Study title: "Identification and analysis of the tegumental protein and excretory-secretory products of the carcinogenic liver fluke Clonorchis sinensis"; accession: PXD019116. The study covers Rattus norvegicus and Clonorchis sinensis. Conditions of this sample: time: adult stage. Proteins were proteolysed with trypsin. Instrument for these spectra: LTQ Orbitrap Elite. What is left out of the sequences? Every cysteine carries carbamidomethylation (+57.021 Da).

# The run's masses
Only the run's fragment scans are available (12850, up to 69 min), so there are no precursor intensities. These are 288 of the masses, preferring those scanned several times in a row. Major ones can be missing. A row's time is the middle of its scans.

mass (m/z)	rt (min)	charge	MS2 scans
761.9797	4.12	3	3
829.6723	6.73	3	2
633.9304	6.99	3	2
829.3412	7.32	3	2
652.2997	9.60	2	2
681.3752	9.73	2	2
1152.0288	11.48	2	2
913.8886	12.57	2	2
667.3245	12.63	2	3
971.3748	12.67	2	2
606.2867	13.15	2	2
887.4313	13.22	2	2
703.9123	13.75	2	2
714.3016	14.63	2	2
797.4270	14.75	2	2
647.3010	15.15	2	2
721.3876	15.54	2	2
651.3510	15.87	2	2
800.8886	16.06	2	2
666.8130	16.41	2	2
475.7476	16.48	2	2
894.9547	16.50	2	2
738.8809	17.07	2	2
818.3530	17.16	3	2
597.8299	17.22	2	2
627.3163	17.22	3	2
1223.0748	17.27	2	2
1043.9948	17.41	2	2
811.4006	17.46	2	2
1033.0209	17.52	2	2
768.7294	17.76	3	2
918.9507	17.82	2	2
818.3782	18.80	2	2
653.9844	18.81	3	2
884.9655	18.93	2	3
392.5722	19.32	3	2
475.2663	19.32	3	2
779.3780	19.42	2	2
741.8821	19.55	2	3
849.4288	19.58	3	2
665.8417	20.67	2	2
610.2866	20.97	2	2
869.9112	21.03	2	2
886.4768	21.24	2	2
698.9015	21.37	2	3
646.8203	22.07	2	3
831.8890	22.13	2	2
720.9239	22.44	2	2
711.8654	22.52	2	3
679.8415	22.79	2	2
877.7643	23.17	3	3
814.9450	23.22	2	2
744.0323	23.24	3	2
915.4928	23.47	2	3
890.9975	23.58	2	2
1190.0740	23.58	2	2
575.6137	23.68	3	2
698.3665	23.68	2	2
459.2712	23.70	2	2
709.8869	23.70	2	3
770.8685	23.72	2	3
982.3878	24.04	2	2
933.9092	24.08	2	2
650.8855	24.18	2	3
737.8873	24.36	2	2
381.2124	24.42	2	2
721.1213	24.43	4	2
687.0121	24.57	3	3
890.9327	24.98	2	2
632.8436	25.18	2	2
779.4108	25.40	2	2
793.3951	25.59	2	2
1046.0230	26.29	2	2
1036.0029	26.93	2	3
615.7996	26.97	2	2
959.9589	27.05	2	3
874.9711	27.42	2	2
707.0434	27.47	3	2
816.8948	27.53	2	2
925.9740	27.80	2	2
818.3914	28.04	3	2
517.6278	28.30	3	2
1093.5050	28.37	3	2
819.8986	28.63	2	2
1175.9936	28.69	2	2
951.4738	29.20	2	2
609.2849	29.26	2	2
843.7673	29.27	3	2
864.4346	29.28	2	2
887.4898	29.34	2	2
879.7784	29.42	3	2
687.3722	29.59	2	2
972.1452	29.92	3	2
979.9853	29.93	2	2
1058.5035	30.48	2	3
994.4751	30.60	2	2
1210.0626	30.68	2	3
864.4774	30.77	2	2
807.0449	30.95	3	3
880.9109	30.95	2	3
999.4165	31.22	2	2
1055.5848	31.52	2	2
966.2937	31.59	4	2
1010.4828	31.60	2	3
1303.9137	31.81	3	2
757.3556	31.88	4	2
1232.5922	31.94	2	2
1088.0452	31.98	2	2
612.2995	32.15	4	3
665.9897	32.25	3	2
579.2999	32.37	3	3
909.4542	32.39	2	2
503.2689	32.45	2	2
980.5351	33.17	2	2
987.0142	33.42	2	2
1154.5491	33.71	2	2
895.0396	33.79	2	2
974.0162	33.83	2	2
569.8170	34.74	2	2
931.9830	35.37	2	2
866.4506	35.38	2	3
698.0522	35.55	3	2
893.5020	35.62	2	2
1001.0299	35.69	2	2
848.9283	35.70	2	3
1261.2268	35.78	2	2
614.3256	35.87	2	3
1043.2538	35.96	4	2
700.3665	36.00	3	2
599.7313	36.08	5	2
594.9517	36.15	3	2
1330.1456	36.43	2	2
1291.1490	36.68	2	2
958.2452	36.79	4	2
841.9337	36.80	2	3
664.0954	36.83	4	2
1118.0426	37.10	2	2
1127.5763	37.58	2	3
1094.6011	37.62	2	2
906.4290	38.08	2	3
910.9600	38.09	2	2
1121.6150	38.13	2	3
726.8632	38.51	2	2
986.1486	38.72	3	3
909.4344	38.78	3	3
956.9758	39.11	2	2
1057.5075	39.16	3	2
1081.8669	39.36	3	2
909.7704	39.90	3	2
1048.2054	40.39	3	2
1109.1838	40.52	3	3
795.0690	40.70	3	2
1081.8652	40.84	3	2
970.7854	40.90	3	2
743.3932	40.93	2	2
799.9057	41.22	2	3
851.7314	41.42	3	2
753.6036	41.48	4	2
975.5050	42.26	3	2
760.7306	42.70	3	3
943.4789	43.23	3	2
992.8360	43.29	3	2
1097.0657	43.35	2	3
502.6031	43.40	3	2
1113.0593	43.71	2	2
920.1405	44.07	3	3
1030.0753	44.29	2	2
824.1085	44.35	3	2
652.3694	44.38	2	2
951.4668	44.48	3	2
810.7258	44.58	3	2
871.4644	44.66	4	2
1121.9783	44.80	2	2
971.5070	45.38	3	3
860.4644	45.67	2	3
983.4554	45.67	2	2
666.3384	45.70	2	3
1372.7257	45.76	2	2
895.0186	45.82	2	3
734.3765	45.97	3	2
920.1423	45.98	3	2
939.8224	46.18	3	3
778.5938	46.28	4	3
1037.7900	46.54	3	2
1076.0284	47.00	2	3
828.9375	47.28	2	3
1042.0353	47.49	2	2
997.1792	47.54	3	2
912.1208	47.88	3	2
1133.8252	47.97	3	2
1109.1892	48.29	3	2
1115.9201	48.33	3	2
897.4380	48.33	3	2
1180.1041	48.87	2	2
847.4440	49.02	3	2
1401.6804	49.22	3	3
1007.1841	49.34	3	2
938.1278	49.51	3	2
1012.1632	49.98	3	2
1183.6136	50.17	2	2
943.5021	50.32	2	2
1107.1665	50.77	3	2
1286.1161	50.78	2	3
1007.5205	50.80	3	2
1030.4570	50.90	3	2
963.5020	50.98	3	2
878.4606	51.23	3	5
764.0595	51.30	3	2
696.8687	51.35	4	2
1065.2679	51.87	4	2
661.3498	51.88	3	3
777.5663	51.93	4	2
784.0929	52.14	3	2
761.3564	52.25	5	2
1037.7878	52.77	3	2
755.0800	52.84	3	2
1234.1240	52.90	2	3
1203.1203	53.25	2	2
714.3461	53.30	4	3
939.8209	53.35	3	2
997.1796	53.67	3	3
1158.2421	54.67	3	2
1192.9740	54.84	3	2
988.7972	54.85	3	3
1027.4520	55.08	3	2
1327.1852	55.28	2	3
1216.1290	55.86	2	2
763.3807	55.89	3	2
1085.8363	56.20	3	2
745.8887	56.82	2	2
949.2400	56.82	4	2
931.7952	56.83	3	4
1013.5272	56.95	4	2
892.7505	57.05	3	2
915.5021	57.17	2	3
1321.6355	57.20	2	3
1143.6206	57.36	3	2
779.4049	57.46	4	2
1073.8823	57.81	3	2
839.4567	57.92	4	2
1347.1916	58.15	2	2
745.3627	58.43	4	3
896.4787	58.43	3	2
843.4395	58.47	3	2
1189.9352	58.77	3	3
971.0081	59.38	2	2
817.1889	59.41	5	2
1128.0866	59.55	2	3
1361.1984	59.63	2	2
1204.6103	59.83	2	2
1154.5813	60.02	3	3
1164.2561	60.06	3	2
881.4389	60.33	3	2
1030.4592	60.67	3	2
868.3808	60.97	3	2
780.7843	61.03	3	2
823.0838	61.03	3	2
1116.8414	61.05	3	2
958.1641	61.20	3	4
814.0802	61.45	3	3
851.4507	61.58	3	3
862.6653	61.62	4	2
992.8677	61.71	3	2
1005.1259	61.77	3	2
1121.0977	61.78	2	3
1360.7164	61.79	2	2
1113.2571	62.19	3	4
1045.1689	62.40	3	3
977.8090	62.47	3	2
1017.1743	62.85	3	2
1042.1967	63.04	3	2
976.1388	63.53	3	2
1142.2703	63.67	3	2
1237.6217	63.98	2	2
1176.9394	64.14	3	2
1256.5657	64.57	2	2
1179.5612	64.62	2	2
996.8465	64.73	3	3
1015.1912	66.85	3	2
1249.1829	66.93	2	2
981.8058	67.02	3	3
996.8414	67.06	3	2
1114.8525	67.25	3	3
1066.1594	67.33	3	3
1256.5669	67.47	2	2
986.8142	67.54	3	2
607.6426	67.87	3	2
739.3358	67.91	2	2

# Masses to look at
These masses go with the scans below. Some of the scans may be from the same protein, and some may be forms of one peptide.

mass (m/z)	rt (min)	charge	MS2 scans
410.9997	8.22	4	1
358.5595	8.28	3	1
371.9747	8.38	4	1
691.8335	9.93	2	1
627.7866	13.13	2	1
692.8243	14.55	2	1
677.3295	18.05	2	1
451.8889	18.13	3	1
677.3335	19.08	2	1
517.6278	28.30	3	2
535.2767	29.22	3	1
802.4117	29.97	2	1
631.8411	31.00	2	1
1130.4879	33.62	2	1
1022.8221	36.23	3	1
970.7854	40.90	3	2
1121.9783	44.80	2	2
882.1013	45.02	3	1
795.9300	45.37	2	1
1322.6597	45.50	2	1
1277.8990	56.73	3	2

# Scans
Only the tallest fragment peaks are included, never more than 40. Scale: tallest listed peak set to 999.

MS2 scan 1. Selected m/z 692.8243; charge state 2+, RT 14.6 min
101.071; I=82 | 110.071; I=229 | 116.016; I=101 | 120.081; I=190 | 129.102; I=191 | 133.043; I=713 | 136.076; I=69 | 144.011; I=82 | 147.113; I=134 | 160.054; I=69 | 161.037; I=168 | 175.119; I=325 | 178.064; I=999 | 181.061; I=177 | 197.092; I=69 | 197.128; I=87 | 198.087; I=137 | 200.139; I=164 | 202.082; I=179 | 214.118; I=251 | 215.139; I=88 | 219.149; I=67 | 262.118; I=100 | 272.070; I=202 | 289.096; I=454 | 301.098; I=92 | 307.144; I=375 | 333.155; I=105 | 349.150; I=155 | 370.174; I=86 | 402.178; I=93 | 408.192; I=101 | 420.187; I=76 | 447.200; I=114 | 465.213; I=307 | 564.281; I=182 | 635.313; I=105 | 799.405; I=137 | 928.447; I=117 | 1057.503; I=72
Rank 1: CQLSNFAVGTCK
Certainty: 99%
Fragment assignments: 147.113 y1; 307.144 y2; 408.192 y3; 465.213 y4; 564.281 y5; 635.313 y6; 289.096 b2; 402.178 b3; 129.102 y1-18; 447.200 y4-18; 272.070 b2-17; 133.043 a1; 333.155 internal-NFA; 349.150 internal-SNF; 420.187 internal-SNFA; 101.071 Imm-Q; 120.081 Imm-F

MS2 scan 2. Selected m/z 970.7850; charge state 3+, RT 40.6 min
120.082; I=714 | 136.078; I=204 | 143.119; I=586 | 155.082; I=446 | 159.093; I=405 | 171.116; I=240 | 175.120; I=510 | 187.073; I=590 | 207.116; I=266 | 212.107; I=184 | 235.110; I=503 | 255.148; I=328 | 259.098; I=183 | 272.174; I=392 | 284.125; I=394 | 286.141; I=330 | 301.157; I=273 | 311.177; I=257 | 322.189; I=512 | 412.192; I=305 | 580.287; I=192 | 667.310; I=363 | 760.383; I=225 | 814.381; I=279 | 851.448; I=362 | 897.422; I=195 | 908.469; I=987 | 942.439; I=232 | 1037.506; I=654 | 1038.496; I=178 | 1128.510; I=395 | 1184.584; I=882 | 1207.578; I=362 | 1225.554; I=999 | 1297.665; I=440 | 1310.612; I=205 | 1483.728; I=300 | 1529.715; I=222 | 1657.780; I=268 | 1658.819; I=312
Rank 1: GIDYEYRPVNMFAEPGEQFSEEFR
Certainty: 90%
Fragment assignments: 175.120 y1; 322.189 y2; 667.310 y5; 814.381 y6; 942.439 y7; 1128.510 y9; 1225.554 y10; 171.116 b2; 286.141 b3; 897.422 b7; 1207.578 b10; 143.119 a2; 284.125 internal-EPG; 120.082 Imm-F; 136.078 Imm-Y

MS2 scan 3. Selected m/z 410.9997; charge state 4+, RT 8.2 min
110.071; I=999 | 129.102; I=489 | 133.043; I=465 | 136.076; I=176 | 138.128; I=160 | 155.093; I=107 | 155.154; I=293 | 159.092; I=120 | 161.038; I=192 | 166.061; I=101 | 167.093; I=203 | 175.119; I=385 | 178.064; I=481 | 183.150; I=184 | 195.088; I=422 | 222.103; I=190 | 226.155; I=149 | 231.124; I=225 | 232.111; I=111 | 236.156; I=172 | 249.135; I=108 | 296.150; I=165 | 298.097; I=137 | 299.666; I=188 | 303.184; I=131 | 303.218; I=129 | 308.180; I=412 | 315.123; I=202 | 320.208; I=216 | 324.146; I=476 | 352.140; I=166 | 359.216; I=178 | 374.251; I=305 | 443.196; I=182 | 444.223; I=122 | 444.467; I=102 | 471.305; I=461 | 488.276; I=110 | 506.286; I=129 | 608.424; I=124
Rank 1: GHVGRPLLPKDPAKR
Certainty: 90%
Fragment assignments: 175.119 y1; 303.218 y2; 374.251 y3; 471.305 y4; 236.156 y4^2+; 195.088 b2; 359.216 b7^2+; 167.093 a2; 110.071 Imm-H

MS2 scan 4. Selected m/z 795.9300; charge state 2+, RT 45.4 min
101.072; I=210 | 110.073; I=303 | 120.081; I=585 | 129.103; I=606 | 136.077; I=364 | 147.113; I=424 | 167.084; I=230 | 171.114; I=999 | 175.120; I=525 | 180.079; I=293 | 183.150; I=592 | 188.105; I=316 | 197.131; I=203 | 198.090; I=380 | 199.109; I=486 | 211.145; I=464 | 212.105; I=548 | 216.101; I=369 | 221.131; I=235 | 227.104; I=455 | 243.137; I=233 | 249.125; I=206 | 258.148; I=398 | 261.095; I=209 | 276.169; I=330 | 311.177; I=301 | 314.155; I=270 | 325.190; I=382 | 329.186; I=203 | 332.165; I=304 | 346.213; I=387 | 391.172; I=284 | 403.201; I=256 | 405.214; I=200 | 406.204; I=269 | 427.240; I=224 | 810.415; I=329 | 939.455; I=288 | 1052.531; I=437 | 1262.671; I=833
Rank 1: QSLPIIEYLEETR
Certainty: 99%
Fragment assignments: 175.120 y1; 276.169 y2; 405.214 y3; 810.415 y6; 939.455 y7; 1052.531 y8; 1262.671 y10; 216.101 b2; 329.186 b3; 198.090 b2-18; 311.177 b3-18; 101.072 a1; 188.105 a2; 406.204 internal-IEY; 136.077 Imm-Y

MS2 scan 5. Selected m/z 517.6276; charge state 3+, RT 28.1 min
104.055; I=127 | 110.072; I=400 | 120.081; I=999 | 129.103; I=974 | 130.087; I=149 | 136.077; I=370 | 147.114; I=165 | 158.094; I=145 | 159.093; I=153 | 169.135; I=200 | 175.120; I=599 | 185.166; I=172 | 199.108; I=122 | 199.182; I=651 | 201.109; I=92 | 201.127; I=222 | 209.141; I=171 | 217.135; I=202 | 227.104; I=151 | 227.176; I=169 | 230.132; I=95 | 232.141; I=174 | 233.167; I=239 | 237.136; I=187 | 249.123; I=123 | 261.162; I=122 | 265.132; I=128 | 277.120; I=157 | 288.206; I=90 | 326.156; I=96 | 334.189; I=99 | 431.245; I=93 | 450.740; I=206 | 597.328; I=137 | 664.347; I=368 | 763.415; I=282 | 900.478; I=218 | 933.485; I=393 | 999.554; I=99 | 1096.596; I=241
Rank 1: LIMPPVHVFGVEGR
Certainty: 99%
Fragment assignments: 175.120 y1; 232.141 y2; 664.347 y6; 763.415 y7; 900.478 y8; 450.740 y8^2+; 999.554 y9; 1096.596 y10; 597.328 y11^2+; 227.176 b2; 158.094 y1-17; 199.182 a2; 209.141 internal-VH-28; 237.136 internal-VH; 326.156 internal-MPP; 334.189 internal-PVH; 431.245 internal-PPVH; 104.055 Imm-M; 110.072 Imm-H; 120.081 Imm-F

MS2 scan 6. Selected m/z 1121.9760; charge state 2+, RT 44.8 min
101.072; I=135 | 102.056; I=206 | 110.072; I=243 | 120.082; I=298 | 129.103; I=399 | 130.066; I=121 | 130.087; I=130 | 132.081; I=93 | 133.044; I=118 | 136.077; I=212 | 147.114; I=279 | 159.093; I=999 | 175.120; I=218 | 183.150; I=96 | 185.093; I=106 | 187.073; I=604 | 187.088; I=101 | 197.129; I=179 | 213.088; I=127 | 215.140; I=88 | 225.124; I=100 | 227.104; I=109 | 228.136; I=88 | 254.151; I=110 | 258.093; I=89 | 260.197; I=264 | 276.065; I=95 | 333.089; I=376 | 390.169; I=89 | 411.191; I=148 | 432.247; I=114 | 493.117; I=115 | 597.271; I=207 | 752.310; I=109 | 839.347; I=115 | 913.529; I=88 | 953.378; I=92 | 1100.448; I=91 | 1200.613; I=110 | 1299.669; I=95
Rank 1: (pyro)-QLGEWCDGTIFNSCCGDLK
Certainty: 99%
Fragment assignments: 147.114 y1; 260.197 y2; 432.247 y4; 752.310 y6; 839.347 y7; 953.378 y8; 1100.448 y9; 225.124 b2; 411.191 b4; 597.271 b5; 129.103 y1-18; 130.087 y1-17; 197.129 a2; 254.151 a3; 187.073 internal-GE; 215.140 internal-TI; 276.065 internal-CD; 333.089 internal-CDG; 493.117 internal-CCGD; 101.072 Imm-Q; 102.056 Imm-E; 120.082 Imm-F; 133.044 Imm-C(cam); 159.093 Imm-W

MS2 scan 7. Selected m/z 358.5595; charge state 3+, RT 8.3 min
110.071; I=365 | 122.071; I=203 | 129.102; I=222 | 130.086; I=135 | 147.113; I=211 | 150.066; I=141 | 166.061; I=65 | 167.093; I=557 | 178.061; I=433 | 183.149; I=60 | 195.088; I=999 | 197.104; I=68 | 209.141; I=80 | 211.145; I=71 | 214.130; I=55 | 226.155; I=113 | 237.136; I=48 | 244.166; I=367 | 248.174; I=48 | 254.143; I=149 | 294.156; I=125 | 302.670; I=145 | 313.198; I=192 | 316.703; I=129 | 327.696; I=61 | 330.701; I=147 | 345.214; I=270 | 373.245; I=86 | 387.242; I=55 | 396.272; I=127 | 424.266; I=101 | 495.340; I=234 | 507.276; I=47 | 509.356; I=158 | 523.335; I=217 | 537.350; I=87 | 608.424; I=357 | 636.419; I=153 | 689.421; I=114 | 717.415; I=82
Rank 1: GHVGRPLLPK
Certainty: 99%
Fragment assignments: 147.113 y1; 244.166 y2; 195.088 b2; 294.156 b3; 507.276 b5; 254.143 b5^2+; 302.670 b6^2+; 717.415 b7; 129.102 y1-18; 130.086 y1-17; 226.155 y2-18; 167.093 a2; 689.421 a7; 183.149 internal-PL-28; 209.141 internal-HV-28; 211.145 internal-PL; 214.130 internal-GR; 237.136 internal-HV; 313.198 internal-VGR; 424.266 internal-GRPL; 110.071 Imm-H

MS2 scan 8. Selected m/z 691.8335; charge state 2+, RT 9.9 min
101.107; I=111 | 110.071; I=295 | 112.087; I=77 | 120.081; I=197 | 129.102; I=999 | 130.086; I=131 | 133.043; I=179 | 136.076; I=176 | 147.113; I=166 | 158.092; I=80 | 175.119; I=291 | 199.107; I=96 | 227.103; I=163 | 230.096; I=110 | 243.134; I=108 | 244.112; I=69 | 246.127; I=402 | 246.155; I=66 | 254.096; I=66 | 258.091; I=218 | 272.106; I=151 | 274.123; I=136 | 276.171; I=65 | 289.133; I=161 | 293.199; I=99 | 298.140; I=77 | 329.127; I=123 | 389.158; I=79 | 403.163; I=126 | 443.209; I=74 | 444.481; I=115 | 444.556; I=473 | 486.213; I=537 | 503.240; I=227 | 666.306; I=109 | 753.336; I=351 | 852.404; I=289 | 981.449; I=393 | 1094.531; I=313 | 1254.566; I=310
Rank 1: KCIEVSYPCAR
Certainty: 99%
Fragment assignments: 175.119 y1; 246.155 y2; 503.240 y4; 666.306 y5; 753.336 y6; 852.404 y7; 981.449 y8; 1094.531 y9; 1254.566 y10; 289.133 b2; 158.092 y1-17; 389.158 y3-17; 486.213 y4-17; 272.106 b2-17; 101.107 a1; 230.096 internal-PC-28; 243.134 internal-IE; 246.127 internal-CI-28; 258.091 internal-PC; 274.123 internal-CI; 329.127 internal-PCA; 403.163 internal-CIE; 112.087 Imm-R-17; 133.043 Imm-C(cam); 136.076 Imm-Y

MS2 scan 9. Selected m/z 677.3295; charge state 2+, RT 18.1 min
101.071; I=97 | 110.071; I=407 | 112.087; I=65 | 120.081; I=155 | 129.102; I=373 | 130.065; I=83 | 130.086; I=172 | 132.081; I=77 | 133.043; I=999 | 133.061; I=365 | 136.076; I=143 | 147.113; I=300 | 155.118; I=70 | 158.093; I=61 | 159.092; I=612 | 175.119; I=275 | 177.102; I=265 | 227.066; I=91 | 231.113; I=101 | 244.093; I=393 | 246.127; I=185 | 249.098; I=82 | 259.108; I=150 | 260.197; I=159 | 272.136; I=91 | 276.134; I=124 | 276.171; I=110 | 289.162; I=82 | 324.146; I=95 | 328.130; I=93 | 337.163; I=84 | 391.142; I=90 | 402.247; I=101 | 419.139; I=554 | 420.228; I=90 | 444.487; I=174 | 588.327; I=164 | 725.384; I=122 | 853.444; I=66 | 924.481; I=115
Rank 1: DQWAQHWINR
Certainty: 99%
Fragment assignments: 175.119 y1; 289.162 y2; 402.247 y3; 588.327 y4; 725.384 y5; 853.444 y6; 924.481 y7; 244.093 b2; 158.093 y1-17; 272.136 y2-17; 227.066 b2-17; 337.163 internal-AQH; 101.071 Imm-Q; 110.071 Imm-H; 112.087 Imm-R-17; 159.092 Imm-W

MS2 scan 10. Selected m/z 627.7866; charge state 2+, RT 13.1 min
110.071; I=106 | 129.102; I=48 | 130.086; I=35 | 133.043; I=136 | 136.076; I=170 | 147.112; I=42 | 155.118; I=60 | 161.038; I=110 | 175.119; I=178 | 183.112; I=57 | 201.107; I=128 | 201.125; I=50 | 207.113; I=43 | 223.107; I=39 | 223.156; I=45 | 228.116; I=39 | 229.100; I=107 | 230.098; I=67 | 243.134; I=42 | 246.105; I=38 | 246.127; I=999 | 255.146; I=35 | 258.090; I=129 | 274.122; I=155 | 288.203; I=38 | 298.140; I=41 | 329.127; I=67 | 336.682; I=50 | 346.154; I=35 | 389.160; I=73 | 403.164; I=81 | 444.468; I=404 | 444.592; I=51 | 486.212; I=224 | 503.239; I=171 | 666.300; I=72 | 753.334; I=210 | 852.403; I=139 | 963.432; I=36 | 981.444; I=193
Against scan 8, this peptide measures about 128.09 Da lighter. The peaks in common include that scan's y1, y4, y5, y6, y7 and y8.
Rank 1: CIEVSYPCAR
Certainty: 99%
Fragment assignments: 175.119 y1; 503.239 y4; 666.300 y5; 753.334 y6; 852.403 y7; 981.444 y8; 274.122 b2; 403.164 b3; 389.160 y3-17; 486.212 y4-17; 963.432 y8-18; 133.043 a1; 246.127 a2; 243.134 internal-IE; 258.090 internal-PC; 329.127 internal-PCA; 136.076 Imm-Y

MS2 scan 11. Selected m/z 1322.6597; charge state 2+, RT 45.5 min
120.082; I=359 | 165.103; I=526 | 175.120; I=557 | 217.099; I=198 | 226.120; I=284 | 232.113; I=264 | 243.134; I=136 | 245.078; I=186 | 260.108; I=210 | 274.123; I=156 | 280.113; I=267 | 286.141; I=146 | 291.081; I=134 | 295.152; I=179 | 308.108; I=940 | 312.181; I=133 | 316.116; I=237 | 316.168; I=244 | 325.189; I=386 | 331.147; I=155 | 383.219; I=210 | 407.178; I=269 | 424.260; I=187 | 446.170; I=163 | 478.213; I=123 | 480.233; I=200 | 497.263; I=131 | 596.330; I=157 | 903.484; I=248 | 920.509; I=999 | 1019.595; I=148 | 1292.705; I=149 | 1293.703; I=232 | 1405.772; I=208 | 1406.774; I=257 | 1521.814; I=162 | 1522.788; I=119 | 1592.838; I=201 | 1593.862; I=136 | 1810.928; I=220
Rank 1: FCVADELSMADICLVPQVVNAHR
Certainty: 99%
Fragment assignments: 175.120 y1; 312.181 y2; 383.219 y3; 497.263 y4; 596.330 y5; 920.509 y8; 1019.595 y9; 1292.705 y11; 1405.772 y12; 308.108 b2; 407.178 b3; 478.213 b4; 295.152 y2-17; 480.233 y4-17; 903.484 y8-17; 280.113 a2; 226.120 internal-PQ; 232.113 internal-CV-28; 243.134 internal-EL; 245.078 internal-DE; 260.108 internal-CV; 274.123 internal-IC; 286.141 internal-VAD; 316.116 internal-ADE; 325.189 internal-VPQ; 331.147 internal-CVA; 424.260 internal-VPQV; 446.170 internal-CVAD; 120.082 Imm-F; 1293.703 y11 iso1; 1406.774 y12 iso1

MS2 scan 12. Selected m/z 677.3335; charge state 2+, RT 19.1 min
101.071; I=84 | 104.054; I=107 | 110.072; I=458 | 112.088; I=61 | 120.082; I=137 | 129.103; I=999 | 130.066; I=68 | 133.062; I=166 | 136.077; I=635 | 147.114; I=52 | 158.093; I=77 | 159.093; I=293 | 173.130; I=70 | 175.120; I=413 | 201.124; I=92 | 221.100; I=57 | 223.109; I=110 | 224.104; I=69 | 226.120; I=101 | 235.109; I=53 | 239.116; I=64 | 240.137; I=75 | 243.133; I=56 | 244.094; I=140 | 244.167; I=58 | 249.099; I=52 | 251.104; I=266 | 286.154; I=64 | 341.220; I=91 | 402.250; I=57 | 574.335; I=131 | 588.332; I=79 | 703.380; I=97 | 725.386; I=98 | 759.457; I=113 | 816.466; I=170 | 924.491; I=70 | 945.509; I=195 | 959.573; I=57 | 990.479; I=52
The same precursor as scan 9. Recurring here: that scan's b2, y1, y3, y4, y5 and y7.
Rank 1: DQWAQHWINR
Certainty: 99%
Fragment assignments: 175.120 y1; 402.250 y3; 588.332 y4; 725.386 y5; 924.491 y7; 244.094 b2; 158.093 y1-17; 101.071 Imm-Q; 110.072 Imm-H; 112.088 Imm-R-17; 159.093 Imm-W

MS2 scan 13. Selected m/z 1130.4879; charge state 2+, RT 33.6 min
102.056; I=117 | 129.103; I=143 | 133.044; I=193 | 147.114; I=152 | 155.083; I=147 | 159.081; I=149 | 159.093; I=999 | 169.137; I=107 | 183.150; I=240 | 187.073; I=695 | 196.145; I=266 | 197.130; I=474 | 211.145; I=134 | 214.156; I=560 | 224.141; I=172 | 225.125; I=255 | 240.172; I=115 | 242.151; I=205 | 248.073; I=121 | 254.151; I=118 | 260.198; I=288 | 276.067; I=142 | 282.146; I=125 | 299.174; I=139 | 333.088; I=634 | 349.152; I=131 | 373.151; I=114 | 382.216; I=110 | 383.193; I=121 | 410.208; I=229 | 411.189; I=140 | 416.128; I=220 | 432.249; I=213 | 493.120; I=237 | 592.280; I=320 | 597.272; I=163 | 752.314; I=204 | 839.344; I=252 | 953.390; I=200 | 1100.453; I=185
Against scan 6, this peptide measures about 17.02 Da heavier. The peaks in common include scan 6's y1, y2, y4, y6, y7, y8 and y9. Moved by the same mass: that scan's b2 to 242.151.
Rank 1: QLGEWCDGTIFNSCCGDLK
Certainty: 99%
Fragment assignments: 147.114 y1; 260.198 y2; 432.249 y4; 592.280 y5; 752.314 y6; 839.344 y7; 953.390 y8; 1100.453 y9; 242.151 b2; 299.174 b3; 129.103 y1-18; 224.141 b2-18; 225.125 b2-17; 282.146 b3-17; 410.208 b4-18; 411.189 b4-17; 597.272 b5-17; 214.156 a2; 187.073 internal-GE; 248.073 internal-SC; 276.067 internal-CD; 333.088 internal-CDG; 349.152 internal-FNS; 373.151 internal-GEW; 493.120 internal-CCGD; 102.056 Imm-E; 133.044 Imm-C(cam); 159.093 Imm-W

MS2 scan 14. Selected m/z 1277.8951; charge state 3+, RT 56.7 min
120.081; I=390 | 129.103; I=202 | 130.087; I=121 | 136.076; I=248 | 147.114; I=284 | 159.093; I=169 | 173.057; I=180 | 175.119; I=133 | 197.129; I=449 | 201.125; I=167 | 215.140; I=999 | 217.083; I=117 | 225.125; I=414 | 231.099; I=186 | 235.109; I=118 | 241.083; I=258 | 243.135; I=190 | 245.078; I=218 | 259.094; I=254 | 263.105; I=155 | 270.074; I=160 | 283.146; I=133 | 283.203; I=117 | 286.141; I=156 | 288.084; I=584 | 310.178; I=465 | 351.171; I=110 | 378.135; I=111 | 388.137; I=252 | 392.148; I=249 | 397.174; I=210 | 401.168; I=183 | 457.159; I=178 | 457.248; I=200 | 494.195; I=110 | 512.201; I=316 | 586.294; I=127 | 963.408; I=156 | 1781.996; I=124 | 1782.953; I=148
Rank 1: ELGDDLTEEEIDDMIRDTDTDGSGFVDFDEFYK
Certainty: 60%
Fragment assignments: 147.114 y1; 310.178 y2; 457.248 y3; 586.294 y4; 963.408 y7; 243.135 b2; 129.103 y1-18; 130.087 y1-17; 225.125 b2-18; 397.174 b4-18; 512.201 b5-18; 215.140 a2; 173.057 internal-GD; 217.083 internal-DT; 231.099 internal-TE; 235.109 internal-DF-28; 241.083 internal-EE-18; 245.078 internal-DE; 259.094 internal-EE; 263.105 internal-DF; 286.141 internal-LGD; 288.084 internal-GDD; 378.135 internal-DFD; 388.137 internal-EEE; 392.148 internal-FDE; 401.168 internal-LGDD; 120.081 Imm-F; 136.076 Imm-Y

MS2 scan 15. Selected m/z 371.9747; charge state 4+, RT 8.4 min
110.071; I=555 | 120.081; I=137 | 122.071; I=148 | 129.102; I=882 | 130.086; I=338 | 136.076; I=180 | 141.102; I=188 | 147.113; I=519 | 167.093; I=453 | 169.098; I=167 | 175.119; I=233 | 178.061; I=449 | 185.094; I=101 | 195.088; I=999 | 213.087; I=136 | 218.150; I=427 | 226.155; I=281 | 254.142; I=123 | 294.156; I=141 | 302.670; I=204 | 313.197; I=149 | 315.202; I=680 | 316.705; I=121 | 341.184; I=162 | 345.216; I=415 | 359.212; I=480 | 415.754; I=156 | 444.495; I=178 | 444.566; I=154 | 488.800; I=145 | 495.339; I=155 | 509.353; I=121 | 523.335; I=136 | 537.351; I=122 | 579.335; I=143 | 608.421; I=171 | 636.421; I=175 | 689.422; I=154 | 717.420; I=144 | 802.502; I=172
Against scan 3, this peptide measures about 156.10 Da lighter. Shared peaks include scan 3's b2 and b7^2+. Shifted by that mass: that scan's y2 to 147.113 (y1 here), y3 to 218.150 (y2 here), y4 to 315.202 (y3 here).
Rank 1: GHVGRPLLPKDPAK
Certainty: 99%
Fragment assignments: 147.113 y1; 218.150 y2; 315.202 y3; 195.088 b2; 294.156 b3; 254.142 b5^2+; 302.670 b6^2+; 717.420 b7; 359.212 b7^2+; 415.754 b8^2+; 129.102 y1-18; 130.086 y1-17; 167.093 a2; 689.422 a7; 141.102 internal-PA-28; 169.098 internal-PA; 185.094 internal-DP-28; 213.087 internal-DP; 226.155 internal-PK; 313.197 internal-VGR; 341.184 internal-PKD; 110.071 Imm-H

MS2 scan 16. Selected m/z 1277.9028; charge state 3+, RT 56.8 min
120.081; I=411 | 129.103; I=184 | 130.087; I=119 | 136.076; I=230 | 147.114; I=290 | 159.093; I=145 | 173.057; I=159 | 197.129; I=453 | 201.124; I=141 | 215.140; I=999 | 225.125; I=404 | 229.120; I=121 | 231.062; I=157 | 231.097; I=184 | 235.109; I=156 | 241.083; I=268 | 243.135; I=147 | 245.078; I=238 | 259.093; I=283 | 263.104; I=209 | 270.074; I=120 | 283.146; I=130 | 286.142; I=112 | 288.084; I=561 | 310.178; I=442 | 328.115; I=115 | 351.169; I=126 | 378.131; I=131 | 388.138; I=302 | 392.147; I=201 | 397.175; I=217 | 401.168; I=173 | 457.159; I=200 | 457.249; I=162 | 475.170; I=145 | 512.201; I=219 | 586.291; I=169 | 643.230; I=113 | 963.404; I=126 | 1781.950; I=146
Rank 1: ELGDDLTEEEIDDMIRDTDTDGSGFVDFDEFYK
Certainty: 60%
Fragment assignments: 147.114 y1; 310.178 y2; 457.249 y3; 586.291 y4; 243.135 b2; 129.103 y1-18; 130.087 y1-17; 225.125 b2-18; 397.175 b4-18; 512.201 b5-18; 215.140 a2; 173.057 internal-GD; 201.124 internal-DL-28; 229.120 internal-DL; 231.062 internal-DD; 231.097 internal-TE; 235.109 internal-DF-28; 241.083 internal-EE-18; 245.078 internal-DE; 259.093 internal-EE; 263.104 internal-DF; 286.142 internal-LGD; 288.084 internal-GDD; 378.131 internal-DFD; 388.138 internal-EEE; 392.147 internal-FDE; 401.168 internal-LGDD; 120.081 Imm-F; 136.076 Imm-Y

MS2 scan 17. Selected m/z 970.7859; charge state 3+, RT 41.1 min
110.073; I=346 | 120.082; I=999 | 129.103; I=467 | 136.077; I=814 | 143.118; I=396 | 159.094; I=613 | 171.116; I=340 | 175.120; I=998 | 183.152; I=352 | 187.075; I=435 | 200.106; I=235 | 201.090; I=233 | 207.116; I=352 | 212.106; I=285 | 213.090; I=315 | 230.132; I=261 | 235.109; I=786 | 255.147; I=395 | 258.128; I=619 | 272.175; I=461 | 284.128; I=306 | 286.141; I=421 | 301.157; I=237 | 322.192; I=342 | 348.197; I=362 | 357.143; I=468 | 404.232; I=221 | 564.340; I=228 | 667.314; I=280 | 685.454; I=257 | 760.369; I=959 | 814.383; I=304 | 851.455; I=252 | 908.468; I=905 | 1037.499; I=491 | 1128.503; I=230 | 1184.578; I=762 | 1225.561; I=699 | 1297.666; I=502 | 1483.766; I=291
Same precursor as scan 2. The peaks in common include that scan's b2, b3, y1, y2, y5, y6, y9 and y10.
Rank 1: GIDYEYRPVNMFAEPGEQFSEEFR
Certainty: 90%
Fragment assignments: 175.120 y1; 322.192 y2; 667.314 y5; 814.383 y6; 1128.503 y9; 1225.561 y10; 171.116 b2; 286.141 b3; 143.118 a2; 284.128 internal-EPG; 120.082 Imm-F; 136.077 Imm-Y

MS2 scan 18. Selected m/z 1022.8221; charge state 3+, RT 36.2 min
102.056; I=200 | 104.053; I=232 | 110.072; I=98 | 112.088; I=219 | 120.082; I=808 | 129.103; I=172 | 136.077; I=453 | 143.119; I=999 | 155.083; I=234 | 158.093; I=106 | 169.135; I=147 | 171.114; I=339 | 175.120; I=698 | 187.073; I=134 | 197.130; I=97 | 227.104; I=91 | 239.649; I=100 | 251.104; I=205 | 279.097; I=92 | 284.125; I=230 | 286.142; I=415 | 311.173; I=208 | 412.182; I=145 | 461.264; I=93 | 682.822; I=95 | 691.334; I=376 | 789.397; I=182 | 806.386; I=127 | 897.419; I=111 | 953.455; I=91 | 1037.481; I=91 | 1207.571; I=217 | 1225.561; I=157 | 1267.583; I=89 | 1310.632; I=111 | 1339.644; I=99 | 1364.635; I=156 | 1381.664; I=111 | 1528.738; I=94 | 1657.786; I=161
Against scan 17, the neutral mass is about 156.11 Da heavier. Recurring here: scan 17's b2, b3 and y1. Moved by the same mass: scan 17's y10 to 1381.664 (y11 here).
Rank 1: GIDYEYRPVNMFAEPGEQFSEEFRR
Certainty: 90%
Fragment assignments: 175.120 y1; 239.649 y3^2+; 1381.664 y11; 691.334 y11^2+; 171.114 b2; 286.142 b3; 897.419 b7; 1207.571 b10; 158.093 y1-17; 461.264 y3-17; 806.386 y6-17; 953.455 y7-17; 1267.583 y10-17; 1364.635 y11-17; 682.822 y11-17^2+; 143.119 a2; 155.083 internal-PG; 169.135 internal-PV-28; 187.073 internal-GE; 197.130 internal-PV; 227.104 internal-EP; 251.104 internal-DY-28; 279.097 internal-DY; 284.125 internal-EPG; 311.173 internal-PVN; 412.182 internal-PGEQ; 102.056 Imm-E; 104.053 Imm-M; 112.088 Imm-R-17; 120.082 Imm-F; 136.077 Imm-Y

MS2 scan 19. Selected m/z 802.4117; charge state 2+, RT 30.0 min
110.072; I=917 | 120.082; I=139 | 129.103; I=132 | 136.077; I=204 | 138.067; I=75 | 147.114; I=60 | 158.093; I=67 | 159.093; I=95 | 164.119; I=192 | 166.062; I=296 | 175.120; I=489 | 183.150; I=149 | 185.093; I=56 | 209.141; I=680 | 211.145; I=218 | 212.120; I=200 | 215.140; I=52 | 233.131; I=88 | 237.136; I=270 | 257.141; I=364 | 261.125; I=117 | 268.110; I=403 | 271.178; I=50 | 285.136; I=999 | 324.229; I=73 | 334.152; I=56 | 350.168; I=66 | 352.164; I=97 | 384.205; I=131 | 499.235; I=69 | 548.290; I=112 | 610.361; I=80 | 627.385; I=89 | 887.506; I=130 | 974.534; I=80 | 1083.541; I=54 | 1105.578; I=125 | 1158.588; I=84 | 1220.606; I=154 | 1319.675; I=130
Rank 1: FHVDMSPYPLIER
Certainty: 99%
Fragment assignments: 175.120 y1; 627.385 y5; 887.506 y7; 974.534 y8; 1105.578 y9; 1220.606 y10; 1319.675 y11; 285.136 b2; 384.205 b3; 499.235 b4; 158.093 y1-17; 610.361 y5-17; 257.141 a2; 183.150 internal-PL-28; 185.093 internal-SP; 209.141 internal-HV-28; 211.145 internal-PL; 233.131 internal-PY-28; 237.136 internal-HV; 261.125 internal-PY; 324.229 internal-PLI; 352.164 internal-HVD; 110.072 Imm-H; 120.082 Imm-F; 136.077 Imm-Y

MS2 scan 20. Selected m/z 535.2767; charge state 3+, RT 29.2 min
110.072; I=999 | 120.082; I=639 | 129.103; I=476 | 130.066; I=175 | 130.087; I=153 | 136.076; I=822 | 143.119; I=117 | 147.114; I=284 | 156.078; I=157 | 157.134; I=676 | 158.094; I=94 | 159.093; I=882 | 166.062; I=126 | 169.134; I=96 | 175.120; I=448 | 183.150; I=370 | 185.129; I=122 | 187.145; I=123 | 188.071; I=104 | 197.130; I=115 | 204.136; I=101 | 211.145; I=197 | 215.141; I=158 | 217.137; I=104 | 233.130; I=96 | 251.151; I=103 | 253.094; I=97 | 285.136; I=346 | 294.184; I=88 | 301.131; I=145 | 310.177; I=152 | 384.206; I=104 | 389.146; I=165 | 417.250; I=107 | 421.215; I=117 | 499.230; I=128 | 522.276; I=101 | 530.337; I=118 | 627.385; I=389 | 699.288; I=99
The same neutral mass as scan 19, in a different charge state. The peaks in common include that scan's b2, b3, b4, y1 and y5.
Rank 1: FHVDMSPYPLIER
Certainty: 99%
Fragment assignments: 175.120 y1; 417.250 y3; 530.337 y4; 627.385 y5; 285.136 b2; 384.206 b3; 499.230 b4; 158.094 y1-17; 699.288 b6-18; 183.150 internal-PL-28; 211.145 internal-PL; 110.072 Imm-H; 120.082 Imm-F; 136.076 Imm-Y

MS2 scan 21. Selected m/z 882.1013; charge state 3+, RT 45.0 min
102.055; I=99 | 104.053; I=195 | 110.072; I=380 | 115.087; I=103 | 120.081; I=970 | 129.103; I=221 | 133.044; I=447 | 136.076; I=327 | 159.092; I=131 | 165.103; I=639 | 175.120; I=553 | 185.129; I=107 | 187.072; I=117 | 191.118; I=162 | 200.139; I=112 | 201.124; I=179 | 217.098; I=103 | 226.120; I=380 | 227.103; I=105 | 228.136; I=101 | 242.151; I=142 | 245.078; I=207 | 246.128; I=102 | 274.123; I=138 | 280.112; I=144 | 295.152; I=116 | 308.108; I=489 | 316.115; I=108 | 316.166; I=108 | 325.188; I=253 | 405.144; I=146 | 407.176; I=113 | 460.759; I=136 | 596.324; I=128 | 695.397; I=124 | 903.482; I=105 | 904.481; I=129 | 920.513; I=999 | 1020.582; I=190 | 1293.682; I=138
The same neutral mass as scan 11, at another charge and at about the same time. The peaks in common include that scan's b2, b3, y1, y5 and y8.
Rank 1: FCVADELSMADICLVPQVVNAHR
Certainty: 90%
Fragment assignments: 175.120 y1; 596.324 y5; 695.397 y6; 920.513 y8; 460.759 y8^2+; 308.108 b2; 407.176 b3; 295.152 y2-17; 903.482 y8-17; 280.112 a2; 187.072 internal-AD; 200.139 internal-QV-28; 201.124 internal-LS; 226.120 internal-PQ; 228.136 internal-QV; 245.078 internal-DE; 246.128 internal-IC-28; 274.123 internal-IC; 316.115 internal-ADE; 325.188 internal-VPQ; 405.144 internal-SMAD; 102.055 Imm-E; 104.053 Imm-M; 110.072 Imm-H; 120.081 Imm-F; 133.044 Imm-C(cam)

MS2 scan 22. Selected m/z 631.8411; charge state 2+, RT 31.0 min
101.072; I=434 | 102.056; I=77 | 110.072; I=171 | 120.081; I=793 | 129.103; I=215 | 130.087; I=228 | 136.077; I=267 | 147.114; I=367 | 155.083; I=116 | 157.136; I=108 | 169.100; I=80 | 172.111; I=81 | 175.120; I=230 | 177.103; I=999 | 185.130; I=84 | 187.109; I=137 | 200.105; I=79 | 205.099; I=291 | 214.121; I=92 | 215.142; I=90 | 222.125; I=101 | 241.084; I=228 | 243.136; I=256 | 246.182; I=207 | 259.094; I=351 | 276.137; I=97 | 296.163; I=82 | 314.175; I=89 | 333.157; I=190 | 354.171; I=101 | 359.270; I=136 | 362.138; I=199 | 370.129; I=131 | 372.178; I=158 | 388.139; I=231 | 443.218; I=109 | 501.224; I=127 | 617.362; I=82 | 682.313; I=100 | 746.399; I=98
Rank 1: GFQALEEELVK
Certainty: 99%
Fragment assignments: 147.114 y1; 246.182 y2; 359.270 y3; 617.362 y5; 746.399 y6; 205.099 b2; 333.157 b3; 129.103 y1-18; 130.087 y1-17; 177.103 a2; 157.136 internal-AL-28; 172.111 internal-QA-28; 185.130 internal-AL; 200.105 internal-QA; 215.142 internal-LE-28; 241.084 internal-EE-18; 243.136 internal-LE; 259.094 internal-EE; 276.137 internal-FQ; 296.163 internal-ALE-18; 314.175 internal-ALE; 354.171 internal-LEE-18; 370.129 internal-EEE-18; 372.178 internal-LEE; 388.139 internal-EEE; 443.218 internal-ALEE; 501.224 internal-LEEE; 101.072 Imm-Q; 102.056 Imm-E; 120.081 Imm-F

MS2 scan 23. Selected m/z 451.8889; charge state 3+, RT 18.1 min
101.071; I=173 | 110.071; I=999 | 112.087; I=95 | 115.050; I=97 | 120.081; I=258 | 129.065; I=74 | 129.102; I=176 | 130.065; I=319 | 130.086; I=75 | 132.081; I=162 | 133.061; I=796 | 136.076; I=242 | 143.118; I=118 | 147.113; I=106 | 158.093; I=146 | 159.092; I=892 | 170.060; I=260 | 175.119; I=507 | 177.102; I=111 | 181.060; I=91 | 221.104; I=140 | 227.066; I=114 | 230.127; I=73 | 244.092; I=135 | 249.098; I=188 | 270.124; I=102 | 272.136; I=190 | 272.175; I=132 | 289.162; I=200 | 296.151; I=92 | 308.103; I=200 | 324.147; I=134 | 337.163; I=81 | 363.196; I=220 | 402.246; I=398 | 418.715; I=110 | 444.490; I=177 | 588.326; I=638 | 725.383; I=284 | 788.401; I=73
Same neutral mass as scan 9, in a different charge state and at about the same time. Shared peaks include scan 9's b2, y1, y2, y3, y4 and y5.
Rank 1: DQWAQHWINR
Certainty: 99%
Fragment assignments: 175.119 y1; 289.162 y2; 402.246 y3; 588.326 y4; 725.383 y5; 363.196 y5^2+; 244.092 b2; 158.093 y1-17; 272.136 y2-17; 418.715 y6-17^2+; 227.066 b2-17; 296.151 internal-HW-28; 324.147 internal-HW; 337.163 internal-AQH; 101.071 Imm-Q; 110.071 Imm-H; 112.087 Imm-R-17; 159.092 Imm-W

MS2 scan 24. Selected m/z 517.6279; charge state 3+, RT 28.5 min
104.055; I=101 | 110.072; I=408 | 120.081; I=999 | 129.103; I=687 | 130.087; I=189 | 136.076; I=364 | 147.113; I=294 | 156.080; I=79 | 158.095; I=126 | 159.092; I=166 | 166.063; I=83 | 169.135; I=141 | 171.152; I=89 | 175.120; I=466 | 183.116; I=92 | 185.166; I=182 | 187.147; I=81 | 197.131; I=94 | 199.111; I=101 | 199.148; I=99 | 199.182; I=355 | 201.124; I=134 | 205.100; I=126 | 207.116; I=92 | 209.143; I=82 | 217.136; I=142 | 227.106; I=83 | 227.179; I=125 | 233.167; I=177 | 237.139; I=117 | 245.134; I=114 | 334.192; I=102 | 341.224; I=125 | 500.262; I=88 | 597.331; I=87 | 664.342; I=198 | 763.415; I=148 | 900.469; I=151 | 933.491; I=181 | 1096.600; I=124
The same precursor as scan 5 and at about the same time. The peaks in common include scan 5's b2, y1, y6, y7, y8, y10 and y11^2+.
Rank 1: LIMPPVHVFGVEGR
Certainty: 99%
Fragment assignments: 175.120 y1; 664.342 y6; 763.415 y7; 900.469 y8; 1096.600 y10; 597.331 y11^2+; 227.179 b2; 158.095 y1-17; 199.182 a2; 169.135 internal-PV-28; 197.131 internal-PV; 205.100 internal-FG; 209.143 internal-VH-28; 237.139 internal-VH; 245.134 internal-IM; 334.192 internal-PVH; 104.055 Imm-M; 110.072 Imm-H; 120.081 Imm-F

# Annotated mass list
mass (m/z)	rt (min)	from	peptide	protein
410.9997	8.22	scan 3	GHVGRPLLPKDPAKR	maleylacetoacetate isomerase (A0A8T1LXU6)
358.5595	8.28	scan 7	GHVGRPLLPK	maleylacetoacetate isomerase (A0A8T1LXU6)
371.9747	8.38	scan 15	GHVGRPLLPKDPAK	maleylacetoacetate isomerase (A0A8T1LXU6)
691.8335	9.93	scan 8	KCIEVSYPCAR	Uncharacterized protein (A0A8T1MI85)
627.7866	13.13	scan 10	CIEVSYPCAR	Uncharacterized protein (A0A8T1MI85)
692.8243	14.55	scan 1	CQLSNFAVGTCK	Uncharacterized protein (A0A8T1MI85)
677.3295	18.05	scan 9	DQWAQHWINR	maleylacetoacetate isomerase (A0A8T1LXU6)
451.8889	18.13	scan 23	DQWAQHWINR	maleylacetoacetate isomerase (A0A8T1LXU6)
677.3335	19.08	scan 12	DQWAQHWINR	maleylacetoacetate isomerase (A0A8T1LXU6)
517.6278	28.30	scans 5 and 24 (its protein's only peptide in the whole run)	LIMPPVHVFGVEGR	Oligomycin sensitivity conferral protein (G7Y9J9) (rests on one peptide)
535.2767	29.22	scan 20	FHVDMSPYPLIER	maleylacetoacetate isomerase (A0A8T1LXU6)
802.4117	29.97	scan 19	FHVDMSPYPLIER	maleylacetoacetate isomerase (A0A8T1LXU6)
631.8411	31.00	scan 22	GFQALEEELVK	maleylacetoacetate isomerase (A0A8T1LXU6)
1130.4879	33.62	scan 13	QLGEWCDGTIFNSCCGDLK	Uncharacterized protein (A0A8T1MI85)
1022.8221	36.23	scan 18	GIDYEYRPVNMFAEPGEQFSEEFRR	maleylacetoacetate isomerase (A0A8T1LXU6)
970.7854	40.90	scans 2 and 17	GIDYEYRPVNMFAEPGEQFSEEFR	maleylacetoacetate isomerase (A0A8T1LXU6)
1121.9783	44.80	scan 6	(pyro)-QLGEWCDGTIFNSCCGDLK	Uncharacterized protein (A0A8T1MI85)
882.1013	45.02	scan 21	FCVADELSMADICLVPQVVNAHR	maleylacetoacetate isomerase (A0A8T1LXU6)
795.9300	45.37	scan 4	QSLPIIEYLEETR	maleylacetoacetate isomerase (A0A8T1LXU6)
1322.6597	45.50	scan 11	FCVADELSMADICLVPQVVNAHR	maleylacetoacetate isomerase (A0A8T1LXU6)
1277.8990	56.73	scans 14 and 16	ELGDDLTEEEIDDMIRDTDTDGSGFVDFDEFYK (uncertain)	20 kDa calcium-binding protein (A0A8T1MGR0), if the peptide is right

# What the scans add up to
- Scans 1, 6, 8, 10 and 13: 4 peptides of Uncharacterized protein (CSKR_112938, A0A8T1MI85). These scans cover residues 26-67 of its 84 residues.
- Scans 2, 3, 4, 7, 9, 11, 12, 15, 17, 18, 19, 20, 21, 22 and 23: 10 peptides of maleylacetoacetate isomerase (CSKR_111419, A0A8T1LXU6). These scans cover residues 26-50, 69-96, 129-149 and 154-189 of its 221 residues.